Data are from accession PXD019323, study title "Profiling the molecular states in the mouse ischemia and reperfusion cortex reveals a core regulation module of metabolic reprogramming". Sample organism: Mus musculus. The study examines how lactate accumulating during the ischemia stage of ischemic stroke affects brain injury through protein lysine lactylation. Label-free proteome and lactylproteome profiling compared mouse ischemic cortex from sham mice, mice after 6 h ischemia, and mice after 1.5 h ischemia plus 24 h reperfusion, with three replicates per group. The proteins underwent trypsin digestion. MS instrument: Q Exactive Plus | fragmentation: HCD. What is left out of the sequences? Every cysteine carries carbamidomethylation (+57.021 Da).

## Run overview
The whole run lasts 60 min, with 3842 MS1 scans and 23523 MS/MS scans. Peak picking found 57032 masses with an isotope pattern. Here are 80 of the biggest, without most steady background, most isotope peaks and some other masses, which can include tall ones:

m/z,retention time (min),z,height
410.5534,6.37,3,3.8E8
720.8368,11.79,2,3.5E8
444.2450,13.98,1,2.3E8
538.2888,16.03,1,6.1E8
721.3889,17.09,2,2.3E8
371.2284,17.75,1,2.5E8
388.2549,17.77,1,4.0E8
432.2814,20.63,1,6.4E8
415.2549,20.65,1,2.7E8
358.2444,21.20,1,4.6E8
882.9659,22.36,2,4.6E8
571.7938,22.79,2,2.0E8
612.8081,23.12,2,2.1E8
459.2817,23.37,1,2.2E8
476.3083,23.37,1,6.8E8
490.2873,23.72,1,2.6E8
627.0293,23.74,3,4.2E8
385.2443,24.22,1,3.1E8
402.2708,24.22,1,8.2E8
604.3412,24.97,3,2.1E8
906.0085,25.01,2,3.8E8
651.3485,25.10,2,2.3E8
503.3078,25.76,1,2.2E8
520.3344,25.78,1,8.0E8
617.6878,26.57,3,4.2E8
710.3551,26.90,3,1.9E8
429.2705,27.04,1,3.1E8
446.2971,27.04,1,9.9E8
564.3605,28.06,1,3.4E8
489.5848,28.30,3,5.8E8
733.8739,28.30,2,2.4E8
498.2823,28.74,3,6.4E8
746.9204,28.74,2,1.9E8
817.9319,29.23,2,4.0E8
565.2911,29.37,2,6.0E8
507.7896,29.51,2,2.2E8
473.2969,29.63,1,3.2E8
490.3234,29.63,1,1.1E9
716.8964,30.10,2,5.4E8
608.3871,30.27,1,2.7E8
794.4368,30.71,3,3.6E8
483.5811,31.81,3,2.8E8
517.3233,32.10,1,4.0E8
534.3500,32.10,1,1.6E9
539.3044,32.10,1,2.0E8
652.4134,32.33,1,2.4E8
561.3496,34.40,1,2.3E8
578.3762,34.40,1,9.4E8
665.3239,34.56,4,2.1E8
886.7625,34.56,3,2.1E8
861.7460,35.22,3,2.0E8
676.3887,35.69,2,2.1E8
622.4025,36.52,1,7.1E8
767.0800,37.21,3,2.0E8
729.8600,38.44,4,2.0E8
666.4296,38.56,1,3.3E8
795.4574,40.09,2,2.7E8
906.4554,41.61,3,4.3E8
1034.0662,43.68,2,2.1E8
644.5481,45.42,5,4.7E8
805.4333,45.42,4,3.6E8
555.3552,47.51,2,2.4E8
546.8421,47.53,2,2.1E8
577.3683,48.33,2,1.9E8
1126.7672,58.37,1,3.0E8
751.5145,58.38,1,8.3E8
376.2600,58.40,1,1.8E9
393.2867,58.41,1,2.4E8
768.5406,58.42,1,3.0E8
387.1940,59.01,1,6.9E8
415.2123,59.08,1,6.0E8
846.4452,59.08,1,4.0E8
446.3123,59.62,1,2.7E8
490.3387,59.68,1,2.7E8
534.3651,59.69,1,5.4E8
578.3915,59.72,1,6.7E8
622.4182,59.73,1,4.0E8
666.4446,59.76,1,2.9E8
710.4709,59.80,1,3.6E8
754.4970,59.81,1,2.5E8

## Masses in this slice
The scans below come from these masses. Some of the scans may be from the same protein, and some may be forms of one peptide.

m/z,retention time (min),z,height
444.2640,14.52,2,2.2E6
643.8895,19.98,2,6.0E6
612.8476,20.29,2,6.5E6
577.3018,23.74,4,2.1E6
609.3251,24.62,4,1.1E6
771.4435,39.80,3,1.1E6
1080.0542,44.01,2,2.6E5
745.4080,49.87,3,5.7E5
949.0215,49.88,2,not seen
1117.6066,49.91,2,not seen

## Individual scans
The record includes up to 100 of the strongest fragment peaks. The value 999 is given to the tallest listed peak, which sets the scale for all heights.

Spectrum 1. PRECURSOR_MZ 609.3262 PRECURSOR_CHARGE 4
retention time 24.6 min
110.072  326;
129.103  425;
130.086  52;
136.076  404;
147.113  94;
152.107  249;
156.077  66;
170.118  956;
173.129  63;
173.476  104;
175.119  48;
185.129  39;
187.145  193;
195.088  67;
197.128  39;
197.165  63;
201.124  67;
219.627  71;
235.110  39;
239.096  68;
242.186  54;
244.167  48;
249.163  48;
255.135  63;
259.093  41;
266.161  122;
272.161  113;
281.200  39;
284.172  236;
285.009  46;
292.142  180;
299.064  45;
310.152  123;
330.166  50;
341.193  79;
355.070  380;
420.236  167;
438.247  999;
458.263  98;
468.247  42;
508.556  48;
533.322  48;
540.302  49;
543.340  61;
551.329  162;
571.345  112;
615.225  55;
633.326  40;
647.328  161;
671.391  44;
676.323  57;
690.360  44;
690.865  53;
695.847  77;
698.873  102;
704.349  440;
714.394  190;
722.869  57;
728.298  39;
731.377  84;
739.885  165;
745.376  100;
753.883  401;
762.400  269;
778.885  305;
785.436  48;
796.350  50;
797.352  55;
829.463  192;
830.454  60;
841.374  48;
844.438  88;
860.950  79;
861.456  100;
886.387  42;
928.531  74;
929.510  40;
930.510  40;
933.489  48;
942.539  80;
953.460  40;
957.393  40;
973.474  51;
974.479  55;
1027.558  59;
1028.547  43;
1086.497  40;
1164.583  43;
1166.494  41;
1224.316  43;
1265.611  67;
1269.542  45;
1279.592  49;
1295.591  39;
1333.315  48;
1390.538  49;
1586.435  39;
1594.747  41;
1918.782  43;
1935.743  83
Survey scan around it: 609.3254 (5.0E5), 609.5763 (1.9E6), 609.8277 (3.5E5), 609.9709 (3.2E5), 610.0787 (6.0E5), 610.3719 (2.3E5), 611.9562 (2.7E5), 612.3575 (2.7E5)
Best hit: KLTDIINNDHENVK(+86.04)YLPGHK (confidence 90%)
Source protein: Glycerol-3-phosphate dehydrogenase 1-like protein (Gpd1l, Q3ULJ0)
Fragment annotation: 110.072 (imm(H)) | 129.103 (y1-H2O) | 130.086 (y1-NH3) | 136.076 (imm(Y)) | 147.113 (y1) | 219.627 (y4(2+)) | 242.186 (b2) | 266.161 (y2-H2O) | 284.172 (y2) | 292.142 (int(PGH)) | 330.166 (int(LTD)) | 341.193 (y3) | 420.236 (y4-H2O) | 438.247 (y4) | 458.263 (b4) | 551.329 (y5) | 571.345 (b5) | 647.328 (b11(2+)) | 704.349 (b12(2+)) | 714.394 (y6) | 745.376 (b13-NH3(2+)) | 753.883 (b13(2+)) | 860.950 (b14(2+)) | 861.456 (b14(2+) 13C) | 928.531 (y7) | 933.489 (b15-H2O(2+)) | 1027.558 (b9)

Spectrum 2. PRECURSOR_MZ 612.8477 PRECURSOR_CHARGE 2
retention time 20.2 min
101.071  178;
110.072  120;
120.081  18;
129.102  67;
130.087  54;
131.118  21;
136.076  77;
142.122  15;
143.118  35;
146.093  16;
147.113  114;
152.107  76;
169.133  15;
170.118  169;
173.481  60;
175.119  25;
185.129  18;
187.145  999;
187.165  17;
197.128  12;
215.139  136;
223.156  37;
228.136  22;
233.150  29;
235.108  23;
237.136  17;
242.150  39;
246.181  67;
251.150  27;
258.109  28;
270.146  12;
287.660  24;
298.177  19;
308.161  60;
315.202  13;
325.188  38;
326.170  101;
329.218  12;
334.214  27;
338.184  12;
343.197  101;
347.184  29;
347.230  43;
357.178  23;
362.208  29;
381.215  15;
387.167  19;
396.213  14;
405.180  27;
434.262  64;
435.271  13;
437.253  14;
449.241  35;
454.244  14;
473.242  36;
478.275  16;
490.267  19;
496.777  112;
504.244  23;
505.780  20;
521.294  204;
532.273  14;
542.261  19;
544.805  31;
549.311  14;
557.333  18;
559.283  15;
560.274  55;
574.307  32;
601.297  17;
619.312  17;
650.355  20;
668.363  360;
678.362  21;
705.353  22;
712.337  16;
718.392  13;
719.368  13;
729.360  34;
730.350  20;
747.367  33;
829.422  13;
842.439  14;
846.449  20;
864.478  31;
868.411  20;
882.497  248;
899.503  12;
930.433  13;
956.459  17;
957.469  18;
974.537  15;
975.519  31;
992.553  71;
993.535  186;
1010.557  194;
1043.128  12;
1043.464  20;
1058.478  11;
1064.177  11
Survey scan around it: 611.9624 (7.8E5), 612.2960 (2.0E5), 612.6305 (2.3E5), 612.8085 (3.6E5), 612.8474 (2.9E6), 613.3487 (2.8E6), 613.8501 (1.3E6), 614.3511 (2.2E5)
Best hit: TLQK(+86.04)FSSTVK (confidence 90%)
Source protein: Glycerol-3-phosphate dehydrogenase 1-like protein (Gpd1l, Q3ULJ0)
Fragment annotation: 101.071 (imm(Q)) | 120.081 (imm(F)) | 129.102 (y1-H2O) | 130.087 (y1-NH3) | 147.113 (y1) | 187.145 (a2) | 197.128 (b2-H2O) | 215.139 (b2) | 235.108 (int(FS)) | 242.150 (int(LQ)) | 246.181 (y2) | 315.202 (a3) | 325.188 (b3-H2O) | 326.170 (b3-NH3) | 329.218 (y3-H2O) | 334.214 (int(K(+86.04)F-CO)) | 343.197 (b3) | 347.230 (y3) | 362.208 (int(K(+86.04)F)) | 434.262 (y4) | 449.241 (int(K(+86.04)FS)) | 490.267 (int(QK(+86.04)F)) | 496.777 (y8-H2O(2+)) | 505.780 (y8(2+)) | 521.294 (y5) | 557.333 (b4) | 650.355 (y6-H2O) | 668.363 (y6) | 864.478 (y7-H2O) | 882.497 (y7) | 992.553 (y8-H2O) | 993.535 (y8-NH3) | 1010.557 (y8)

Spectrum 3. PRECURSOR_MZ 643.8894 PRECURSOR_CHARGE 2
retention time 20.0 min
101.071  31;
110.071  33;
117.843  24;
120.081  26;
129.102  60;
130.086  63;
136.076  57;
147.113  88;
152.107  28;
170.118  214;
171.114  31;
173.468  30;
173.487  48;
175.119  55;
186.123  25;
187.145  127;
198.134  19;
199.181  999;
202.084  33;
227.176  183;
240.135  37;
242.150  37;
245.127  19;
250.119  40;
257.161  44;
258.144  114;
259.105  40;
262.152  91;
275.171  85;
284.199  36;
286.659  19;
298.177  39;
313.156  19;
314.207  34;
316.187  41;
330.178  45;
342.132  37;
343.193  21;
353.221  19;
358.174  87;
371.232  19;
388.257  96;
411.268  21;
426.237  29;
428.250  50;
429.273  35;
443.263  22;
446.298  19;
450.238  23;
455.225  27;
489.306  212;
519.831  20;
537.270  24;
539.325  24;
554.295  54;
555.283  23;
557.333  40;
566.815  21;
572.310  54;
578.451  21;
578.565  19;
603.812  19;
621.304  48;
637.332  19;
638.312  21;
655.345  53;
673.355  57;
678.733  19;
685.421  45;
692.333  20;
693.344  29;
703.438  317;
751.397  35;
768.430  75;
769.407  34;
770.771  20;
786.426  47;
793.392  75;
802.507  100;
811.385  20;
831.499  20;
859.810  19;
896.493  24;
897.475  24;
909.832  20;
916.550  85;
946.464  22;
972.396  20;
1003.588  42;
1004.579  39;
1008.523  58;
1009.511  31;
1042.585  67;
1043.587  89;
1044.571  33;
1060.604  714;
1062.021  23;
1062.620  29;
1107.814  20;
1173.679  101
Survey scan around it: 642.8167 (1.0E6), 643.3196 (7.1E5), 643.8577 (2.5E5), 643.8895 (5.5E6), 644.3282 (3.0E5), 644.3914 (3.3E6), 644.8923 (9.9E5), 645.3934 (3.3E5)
Best hit: IIGSNVK(+86.04)TLQK (confidence 90%)
Source protein: Glycerol-3-phosphate dehydrogenase 1-like protein (Gpd1l, Q3ULJ0)
Fragment annotation: 101.071 (imm(Q)) | 129.102 (y1-H2O) | 130.086 (y1-NH3) | 147.113 (y1) | 171.114 (int(IG)) | 199.181 (a2) | 202.084 (int(SN)) | 227.176 (b2) | 242.150 (int(LQ)) | 257.161 (y2-H2O) | 258.144 (y2-NH3) | 259.105 (int(GSN)) | 275.171 (y2) | 284.199 (b3) | 298.177 (int(K(+86.04)T-H2O)) | 314.207 (int(VK(+86.04))) | 316.187 (int(K(+86.04)T)) | 353.221 (b4-H2O) | 358.174 (int(GSNV)) | 371.232 (b4) | 388.257 (y3) | 428.250 (int(NVK(+86.04))) | 429.273 (int(K(+86.04)TL)) | 489.306 (y4) | 557.333 (int(K(+86.04)TLQ)) | 685.421 (y5-H2O) | 703.438 (y5) | 802.507 (y6) | 916.550 (y7) | 1003.588 (y8) | 1042.585 (y9-H2O) | 1043.587 (y9-NH3) | 1060.604 (y9) | 1173.679 (y10)

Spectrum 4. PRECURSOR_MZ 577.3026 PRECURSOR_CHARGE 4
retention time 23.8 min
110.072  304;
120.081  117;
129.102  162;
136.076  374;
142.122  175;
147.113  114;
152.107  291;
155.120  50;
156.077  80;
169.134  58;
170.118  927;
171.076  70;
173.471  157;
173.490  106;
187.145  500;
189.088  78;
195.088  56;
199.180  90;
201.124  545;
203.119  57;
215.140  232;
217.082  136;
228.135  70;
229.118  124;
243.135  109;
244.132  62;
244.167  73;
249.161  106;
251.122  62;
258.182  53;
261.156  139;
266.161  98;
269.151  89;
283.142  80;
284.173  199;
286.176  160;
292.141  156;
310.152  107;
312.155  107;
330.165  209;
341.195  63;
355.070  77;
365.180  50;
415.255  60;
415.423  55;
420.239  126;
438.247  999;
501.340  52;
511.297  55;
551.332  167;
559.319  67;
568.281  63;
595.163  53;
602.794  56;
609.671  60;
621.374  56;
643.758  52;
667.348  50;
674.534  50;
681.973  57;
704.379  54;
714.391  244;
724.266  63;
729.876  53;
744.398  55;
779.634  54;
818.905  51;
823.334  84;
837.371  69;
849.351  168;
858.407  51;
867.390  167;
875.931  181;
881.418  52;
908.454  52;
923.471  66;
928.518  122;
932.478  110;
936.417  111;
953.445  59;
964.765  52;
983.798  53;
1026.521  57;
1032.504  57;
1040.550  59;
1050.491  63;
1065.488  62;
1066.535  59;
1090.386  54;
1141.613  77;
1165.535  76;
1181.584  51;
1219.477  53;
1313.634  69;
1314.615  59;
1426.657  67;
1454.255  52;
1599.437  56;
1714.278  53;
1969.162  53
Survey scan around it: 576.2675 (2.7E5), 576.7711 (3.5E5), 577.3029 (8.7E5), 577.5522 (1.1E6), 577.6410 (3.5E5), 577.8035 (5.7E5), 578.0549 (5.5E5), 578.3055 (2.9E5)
Relative to scan 1, this peptide measures about 128.09 Da lighter. Shared peaks include that scan's y1, y2, y3, y4, y5, y6 and y7. Shifted by that mass: that scan's b4 to 330.165 (b3 here).
Best hit: LTDIINNDHENVK(+86.04)YLPGHK (confidence 90%)
Source protein: Glycerol-3-phosphate dehydrogenase 1-like protein (Gpd1l, Q3ULJ0)
Fragment annotation: 110.072 (imm(H)) | 129.102 (y1-H2O) | 136.076 (imm(Y)) | 147.113 (y1) | 187.145 (a2) | 215.140 (b2) | 266.161 (y2-H2O) | 284.173 (y2) | 292.141 (int(PGH)) | 312.155 (b3-H2O) | 330.165 (b3) | 341.195 (y3) | 420.239 (y4-H2O) | 438.247 (y4) | 551.332 (y5) | 704.379 (y11(2+)) | 714.391 (y6) | 818.905 (y13(2+)) | 875.931 (y14(2+)) | 923.471 (y15-H2O(2+)) | 928.518 (y7) | 932.478 (y15(2+)) | 1165.535 (b10)

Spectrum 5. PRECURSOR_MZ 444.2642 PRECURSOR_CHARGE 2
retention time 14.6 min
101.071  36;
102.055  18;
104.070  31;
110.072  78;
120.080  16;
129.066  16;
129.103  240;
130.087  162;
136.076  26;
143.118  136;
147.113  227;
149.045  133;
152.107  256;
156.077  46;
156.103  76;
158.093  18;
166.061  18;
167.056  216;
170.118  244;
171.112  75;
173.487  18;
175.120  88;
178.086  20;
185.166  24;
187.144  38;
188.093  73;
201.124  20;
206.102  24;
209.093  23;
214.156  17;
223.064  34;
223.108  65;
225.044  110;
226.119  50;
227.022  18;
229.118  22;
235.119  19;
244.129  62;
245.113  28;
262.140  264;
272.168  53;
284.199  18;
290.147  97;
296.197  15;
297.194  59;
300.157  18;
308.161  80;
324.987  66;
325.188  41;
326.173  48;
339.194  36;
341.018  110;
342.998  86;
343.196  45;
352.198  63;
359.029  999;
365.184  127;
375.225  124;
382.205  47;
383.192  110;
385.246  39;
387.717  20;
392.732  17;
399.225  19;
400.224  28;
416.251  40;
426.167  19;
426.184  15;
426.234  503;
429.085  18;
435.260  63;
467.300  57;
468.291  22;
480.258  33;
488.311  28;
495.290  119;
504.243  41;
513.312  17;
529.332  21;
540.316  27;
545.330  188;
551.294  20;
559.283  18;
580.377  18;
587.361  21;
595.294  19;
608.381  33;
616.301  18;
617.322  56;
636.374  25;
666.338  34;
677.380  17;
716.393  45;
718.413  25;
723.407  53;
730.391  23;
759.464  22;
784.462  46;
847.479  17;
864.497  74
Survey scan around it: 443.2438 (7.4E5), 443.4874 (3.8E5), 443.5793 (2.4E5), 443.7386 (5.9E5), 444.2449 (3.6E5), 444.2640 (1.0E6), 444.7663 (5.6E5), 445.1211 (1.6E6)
Best hit: QK(+86.04)GLLDK (confidence 90%)
Source protein: Glycerol-3-phosphate dehydrogenase 1-like protein (Gpd1l, Q3ULJ0)
Fragment annotation: 101.071 (a1) | 129.103 (y1-H2O) | 130.087 (y1-NH3) | 147.113 (y1) | 244.129 (y2-H2O) | 245.113 (y2-NH3) | 262.140 (y2) | 284.199 (int(GLL)) | 325.188 (b2-H2O) | 326.173 (b2-NH3) | 343.196 (b2) | 375.225 (y3) | 382.205 (b3-H2O) | 383.192 (b3-NH3) | 385.246 (int(K(+86.04)GL)) | 399.225 (int(GLLD)) | 400.224 (b3) | 435.260 (prec-H2O(2+)) | 488.311 (y4) | 495.290 (b4-H2O) | 545.330 (y5) | 608.381 (b5-H2O) | 723.407 (b6-H2O) | 759.464 (y6)

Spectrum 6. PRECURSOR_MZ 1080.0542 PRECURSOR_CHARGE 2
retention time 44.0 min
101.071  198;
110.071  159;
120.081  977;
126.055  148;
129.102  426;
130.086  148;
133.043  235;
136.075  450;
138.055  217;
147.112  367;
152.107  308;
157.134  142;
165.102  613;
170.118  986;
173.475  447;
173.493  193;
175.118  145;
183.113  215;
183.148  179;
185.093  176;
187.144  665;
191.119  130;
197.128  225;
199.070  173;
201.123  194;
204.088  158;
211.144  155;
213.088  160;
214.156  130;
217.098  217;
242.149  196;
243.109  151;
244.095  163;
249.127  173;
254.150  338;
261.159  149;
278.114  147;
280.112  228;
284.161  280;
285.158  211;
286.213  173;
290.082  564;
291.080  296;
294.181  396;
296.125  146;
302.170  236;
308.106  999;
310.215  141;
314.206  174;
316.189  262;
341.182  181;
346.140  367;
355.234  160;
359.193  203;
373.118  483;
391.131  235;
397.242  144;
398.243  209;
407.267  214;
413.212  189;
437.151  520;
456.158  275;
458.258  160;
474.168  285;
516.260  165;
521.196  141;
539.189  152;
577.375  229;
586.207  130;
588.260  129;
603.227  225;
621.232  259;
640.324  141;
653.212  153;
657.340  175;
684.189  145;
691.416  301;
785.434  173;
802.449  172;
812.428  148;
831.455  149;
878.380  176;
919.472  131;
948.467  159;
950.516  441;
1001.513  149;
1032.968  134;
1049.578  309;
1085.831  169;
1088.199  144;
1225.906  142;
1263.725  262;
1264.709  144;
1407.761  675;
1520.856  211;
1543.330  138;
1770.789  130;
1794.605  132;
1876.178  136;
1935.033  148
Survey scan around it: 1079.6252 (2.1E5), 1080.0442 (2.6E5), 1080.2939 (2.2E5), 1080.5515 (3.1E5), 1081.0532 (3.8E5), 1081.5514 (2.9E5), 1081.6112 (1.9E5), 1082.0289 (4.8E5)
Best hit: FCETTIGSK(+86.04)VMQNGLLFK (confidence 90%)
Source protein: Glycerol-3-phosphate dehydrogenase 1-like protein (Gpd1l, Q3ULJ0)
Fragment annotation: 101.071 (imm(Q)) | 120.081 (imm(F)) | 129.102 (y1-H2O) | 130.086 (y1-NH3) | 133.043 (imm(C(cam))) | 147.112 (y1) | 280.112 (a2) | 285.158 (int(NGL)) | 294.181 (y2) | 308.106 (b2) | 316.189 (int(TTI)) | 341.182 (int(GSK(+86.04)-H2O)) | 359.193 (int(GSK(+86.04))) | 373.118 (int(CET-H2O)) | 391.131 (int(CET)) | 398.243 (int(NGLL)) | 407.267 (y3) | 437.151 (b3) | 577.375 (y5) | 621.232 (b5-H2O) | 691.416 (y6) | 802.449 (y7-NH3) | 878.380 (b8-H2O) | 950.516 (y8) | 1049.578 (y9) | 1263.725 (y10) | 1407.761 (y12) | 1520.856 (y13)

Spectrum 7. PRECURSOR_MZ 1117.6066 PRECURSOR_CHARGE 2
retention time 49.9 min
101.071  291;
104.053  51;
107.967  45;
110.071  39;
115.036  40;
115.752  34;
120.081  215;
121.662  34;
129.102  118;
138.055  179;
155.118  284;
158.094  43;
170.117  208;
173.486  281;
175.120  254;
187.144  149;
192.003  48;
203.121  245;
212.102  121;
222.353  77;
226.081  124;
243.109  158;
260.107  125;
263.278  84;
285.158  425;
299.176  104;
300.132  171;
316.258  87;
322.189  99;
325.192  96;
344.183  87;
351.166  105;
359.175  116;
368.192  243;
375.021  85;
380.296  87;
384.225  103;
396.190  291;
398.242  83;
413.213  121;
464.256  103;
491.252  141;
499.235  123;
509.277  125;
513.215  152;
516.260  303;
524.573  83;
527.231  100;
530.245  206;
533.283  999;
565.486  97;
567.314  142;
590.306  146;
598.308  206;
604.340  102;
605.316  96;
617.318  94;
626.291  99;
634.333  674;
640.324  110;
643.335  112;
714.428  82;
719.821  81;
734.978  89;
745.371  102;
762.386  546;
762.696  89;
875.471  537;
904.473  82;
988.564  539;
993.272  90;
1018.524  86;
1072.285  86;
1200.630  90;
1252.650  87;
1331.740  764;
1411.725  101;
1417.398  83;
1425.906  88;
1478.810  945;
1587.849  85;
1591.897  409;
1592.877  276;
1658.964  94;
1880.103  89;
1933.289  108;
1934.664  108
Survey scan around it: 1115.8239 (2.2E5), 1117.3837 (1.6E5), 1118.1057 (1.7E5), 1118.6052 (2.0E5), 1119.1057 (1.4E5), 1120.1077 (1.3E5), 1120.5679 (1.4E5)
Best hit: VMQNGLLFK(+86.04)ELLQTPNFR (confidence 90%)
Source protein: Glycerol-3-phosphate dehydrogenase 1-like protein (Gpd1l, Q3ULJ0)
Fragment annotation: 101.071 (imm(Q)) | 104.053 (imm(M)) | 120.081 (imm(F)) | 158.094 (y1-NH3) | 175.120 (y1) | 203.121 (a2) | 212.102 (int(PN)) | 243.109 (int(QN)) | 260.107 (int(MQ)) | 285.158 (int(NGL)) | 300.132 (int(QNG)) | 322.189 (y2) | 344.183 (int(K(+86.04)E)) | 359.175 (b3) | 398.242 (int(NGLL)) | 413.213 (int(QNGL)) | 491.252 (int(FK(+86.04)E)) | 513.215 (b5-NH3) | 516.260 (y4-NH3) | 530.245 (b5) | 533.283 (y4) | 604.340 (int(LFK(+86.04)E)) | 626.291 (b6-NH3) | 634.333 (y5) | 643.335 (b6) | 745.371 (y6-NH3) | 762.386 (y6) | 875.471 (y7) | 988.564 (y8) | 1331.740 (y10) | 1478.810 (y11) | 1591.897 (y12)

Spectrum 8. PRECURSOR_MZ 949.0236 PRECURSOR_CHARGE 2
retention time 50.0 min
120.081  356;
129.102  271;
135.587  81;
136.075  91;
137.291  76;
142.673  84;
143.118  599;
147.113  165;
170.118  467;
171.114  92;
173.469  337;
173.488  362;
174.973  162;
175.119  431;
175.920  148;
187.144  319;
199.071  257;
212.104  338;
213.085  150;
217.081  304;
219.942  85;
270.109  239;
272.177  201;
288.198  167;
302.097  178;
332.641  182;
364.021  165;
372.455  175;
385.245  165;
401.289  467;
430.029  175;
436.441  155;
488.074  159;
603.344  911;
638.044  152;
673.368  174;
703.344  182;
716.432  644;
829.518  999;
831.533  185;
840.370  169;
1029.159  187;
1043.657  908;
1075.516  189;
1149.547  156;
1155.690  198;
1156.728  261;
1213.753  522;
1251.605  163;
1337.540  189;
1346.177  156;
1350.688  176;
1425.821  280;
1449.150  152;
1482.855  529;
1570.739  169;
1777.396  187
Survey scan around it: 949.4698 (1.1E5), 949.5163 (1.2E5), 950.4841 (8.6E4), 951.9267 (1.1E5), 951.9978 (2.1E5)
Best hit: GIDEGPDGLK(+86.04)LISDIIR (confidence 90%)
Source protein: Glycerol-3-phosphate dehydrogenase 1-like protein (Gpd1l, Q3ULJ0)
Fragment annotation: 143.118 (a2) | 171.114 (b2) | 175.119 (y1) | 270.109 (int(GPD)) | 288.198 (y2) | 302.097 (int(DEG)) | 385.245 (int(GLK(+86.04))) | 401.289 (y3) | 603.344 (y5) | 716.432 (y6) | 829.518 (y7) | 1043.657 (y8) | 1156.728 (y9) | 1213.753 (y10) | 1425.821 (y12) | 1482.855 (y13)

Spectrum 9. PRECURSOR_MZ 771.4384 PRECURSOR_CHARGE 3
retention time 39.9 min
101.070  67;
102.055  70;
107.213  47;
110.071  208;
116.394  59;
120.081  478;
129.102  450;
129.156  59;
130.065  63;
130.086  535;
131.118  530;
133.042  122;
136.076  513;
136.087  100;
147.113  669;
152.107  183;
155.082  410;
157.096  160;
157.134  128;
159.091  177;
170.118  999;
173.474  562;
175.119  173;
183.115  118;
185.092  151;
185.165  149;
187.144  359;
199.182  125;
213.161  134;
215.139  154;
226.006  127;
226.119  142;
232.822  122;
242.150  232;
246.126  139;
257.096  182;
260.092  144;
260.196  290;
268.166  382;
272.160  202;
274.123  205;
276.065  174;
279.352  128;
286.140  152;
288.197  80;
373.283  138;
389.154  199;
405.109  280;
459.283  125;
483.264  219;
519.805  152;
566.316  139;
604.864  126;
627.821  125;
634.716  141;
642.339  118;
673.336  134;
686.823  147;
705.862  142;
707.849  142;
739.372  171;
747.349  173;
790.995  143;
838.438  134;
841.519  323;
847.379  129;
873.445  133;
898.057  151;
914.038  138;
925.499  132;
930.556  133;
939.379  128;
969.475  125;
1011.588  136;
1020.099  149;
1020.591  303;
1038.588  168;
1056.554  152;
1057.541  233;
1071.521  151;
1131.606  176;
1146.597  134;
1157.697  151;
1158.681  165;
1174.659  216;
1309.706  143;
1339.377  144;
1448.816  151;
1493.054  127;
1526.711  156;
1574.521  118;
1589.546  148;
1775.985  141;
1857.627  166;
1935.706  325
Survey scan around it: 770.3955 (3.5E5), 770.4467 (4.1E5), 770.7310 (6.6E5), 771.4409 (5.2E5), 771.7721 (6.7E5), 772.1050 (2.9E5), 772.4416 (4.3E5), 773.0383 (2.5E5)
Best hit: ICDEITGRVPEK(+86.04)ALGITLIK (confidence 35%)
Source protein: Glycerol-3-phosphate dehydrogenase 1-like protein (Gpd1l, Q3ULJ0), if the peptide is right
Fragment annotation: 102.055 (imm(E)) | 129.102 (y1-H2O) | 130.086 (y1-NH3) | 133.042 (imm(C(cam))) | 147.113 (y1) | 187.144 (y3(2+)) | 246.126 (a2) | 260.196 (y2) | 274.123 (b2) | 373.283 (y3) | 389.154 (b3) | 790.995 (y14(2+)) | 841.519 (y15(2+)) | 898.057 (y16(2+)) | 1011.588 (y18-NH3(2+)) | 1020.099 (y18(2+))

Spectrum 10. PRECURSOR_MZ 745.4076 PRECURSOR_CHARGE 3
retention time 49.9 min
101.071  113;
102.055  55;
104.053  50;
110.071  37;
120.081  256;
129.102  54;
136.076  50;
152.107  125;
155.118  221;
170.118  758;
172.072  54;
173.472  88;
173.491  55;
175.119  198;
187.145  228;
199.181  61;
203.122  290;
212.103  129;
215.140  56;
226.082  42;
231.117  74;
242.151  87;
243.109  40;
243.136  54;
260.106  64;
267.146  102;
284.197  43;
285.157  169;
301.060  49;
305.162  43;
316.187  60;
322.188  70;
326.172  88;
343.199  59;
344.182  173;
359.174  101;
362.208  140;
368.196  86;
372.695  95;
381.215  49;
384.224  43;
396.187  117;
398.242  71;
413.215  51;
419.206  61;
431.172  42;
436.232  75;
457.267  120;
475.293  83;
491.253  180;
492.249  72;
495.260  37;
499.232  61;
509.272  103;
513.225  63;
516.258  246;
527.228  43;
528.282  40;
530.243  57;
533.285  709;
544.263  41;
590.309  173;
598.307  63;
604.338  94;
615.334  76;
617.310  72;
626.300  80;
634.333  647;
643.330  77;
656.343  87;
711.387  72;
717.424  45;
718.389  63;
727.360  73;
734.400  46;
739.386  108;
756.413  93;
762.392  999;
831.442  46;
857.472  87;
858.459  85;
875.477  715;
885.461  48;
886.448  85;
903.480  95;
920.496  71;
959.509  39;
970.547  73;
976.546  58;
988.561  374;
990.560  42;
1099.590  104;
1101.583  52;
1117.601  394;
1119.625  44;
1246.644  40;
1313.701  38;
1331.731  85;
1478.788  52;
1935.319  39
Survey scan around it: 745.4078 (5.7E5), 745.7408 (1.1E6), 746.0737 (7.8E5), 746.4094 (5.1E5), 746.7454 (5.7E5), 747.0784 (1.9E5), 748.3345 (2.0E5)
The same neutral mass as scan 7, at another charge and at about the same time. Recurring here: that scan's y2, y4, y5, y6, y7, y8, y10 and y11.
Best hit: VMQNGLLFK(+86.04)ELLQTPNFR (confidence 90%)
Source protein: Glycerol-3-phosphate dehydrogenase 1-like protein (Gpd1l, Q3ULJ0)
Fragment annotation: 101.071 (imm(Q)) | 102.055 (imm(E)) | 104.053 (imm(M)) | 120.081 (imm(F)) | 172.072 (int(NG)) | 175.119 (y1) | 203.122 (a2) | 212.103 (int(PN)) | 215.140 (int(EL-CO)) | 231.117 (b2) | 242.151 (int(LQ)) | 243.109 (int(QN)) | 243.136 (int(EL)) | 260.106 (int(MQ)) | 267.146 (y4(2+)) | 284.197 (int(GLL)) | 285.157 (int(NGL)) | 305.162 (y2-NH3) | 316.187 (int(K(+86.04)E-CO)) | 322.188 (y2) | 326.172 (int(K(+86.04)E-H2O)) | 343.199 (int(LQT)) | 344.182 (int(K(+86.04)E)) | 359.174 (b3) | 362.208 (int(FK(+86.04))) | 372.695 (y6-H2O(2+)) | 398.242 (int(NGLL)) | 413.215 (int(QNGL)) | 419.206 (y3-NH3) | 431.172 (int(MQNG)) | 436.232 (y3) | 457.267 (int(K(+86.04)EL)) | 475.293 (int(LFK(+86.04))) | 491.253 (int(FK(+86.04)E)) | 516.258 (y4-NH3) | 530.243 (b5) | 533.285 (y4) | 604.338 (int(LFK(+86.04)E)) | 615.334 (a6) | 617.310 (y5-NH3) | 626.300 (b6-NH3) | 634.333 (y5) | 643.330 (b6) | 739.386 (b7-NH3) | 756.413 (b7) | 762.392 (y6) | 857.472 (y7-H2O) | 858.459 (y7-NH3) | 875.477 (y7) | 885.461 (b8-H2O) | 886.448 (b8-NH3) | 903.480 (b8) | 970.547 (y8-H2O) | 988.561 (y8) | 1099.590 (b9-H2O) | 1117.601 (b9) | 1246.644 (b10) | 1331.731 (y10) | 1478.788 (y11)

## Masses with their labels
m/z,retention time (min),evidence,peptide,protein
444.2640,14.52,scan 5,QK(+86.04)GLLDK,Gpd1l
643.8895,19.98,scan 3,IIGSNVK(+86.04)TLQK,Gpd1l
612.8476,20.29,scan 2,TLQK(+86.04)FSSTVK,Gpd1l
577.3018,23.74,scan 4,LTDIINNDHENVK(+86.04)YLPGHK,Gpd1l
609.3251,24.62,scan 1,KLTDIINNDHENVK(+86.04)YLPGHK,Gpd1l
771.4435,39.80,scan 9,ICDEITGRVPEK(+86.04)ALGITLIK (only a guess),"Gpd1l, if the peptide is right"
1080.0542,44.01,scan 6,FCETTIGSK(+86.04)VMQNGLLFK,Gpd1l
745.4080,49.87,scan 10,VMQNGLLFK(+86.04)ELLQTPNFR,Gpd1l
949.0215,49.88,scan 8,GIDEGPDGLK(+86.04)LISDIIR,Gpd1l
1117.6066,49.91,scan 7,VMQNGLLFK(+86.04)ELLQTPNFR,Gpd1l

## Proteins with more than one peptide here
- Scans 1, 2, 3, 4, 5, 6, 7, 8 and 10: 8 peptides of Glycerol-3-phosphate dehydrogenase 1-like protein (Gpd1l, Q3ULJ0). These scans cover residues 23-39, 51-70, 123-139, 163-189 and 314-320 of its 351 residues. Scan 9 may belong here too.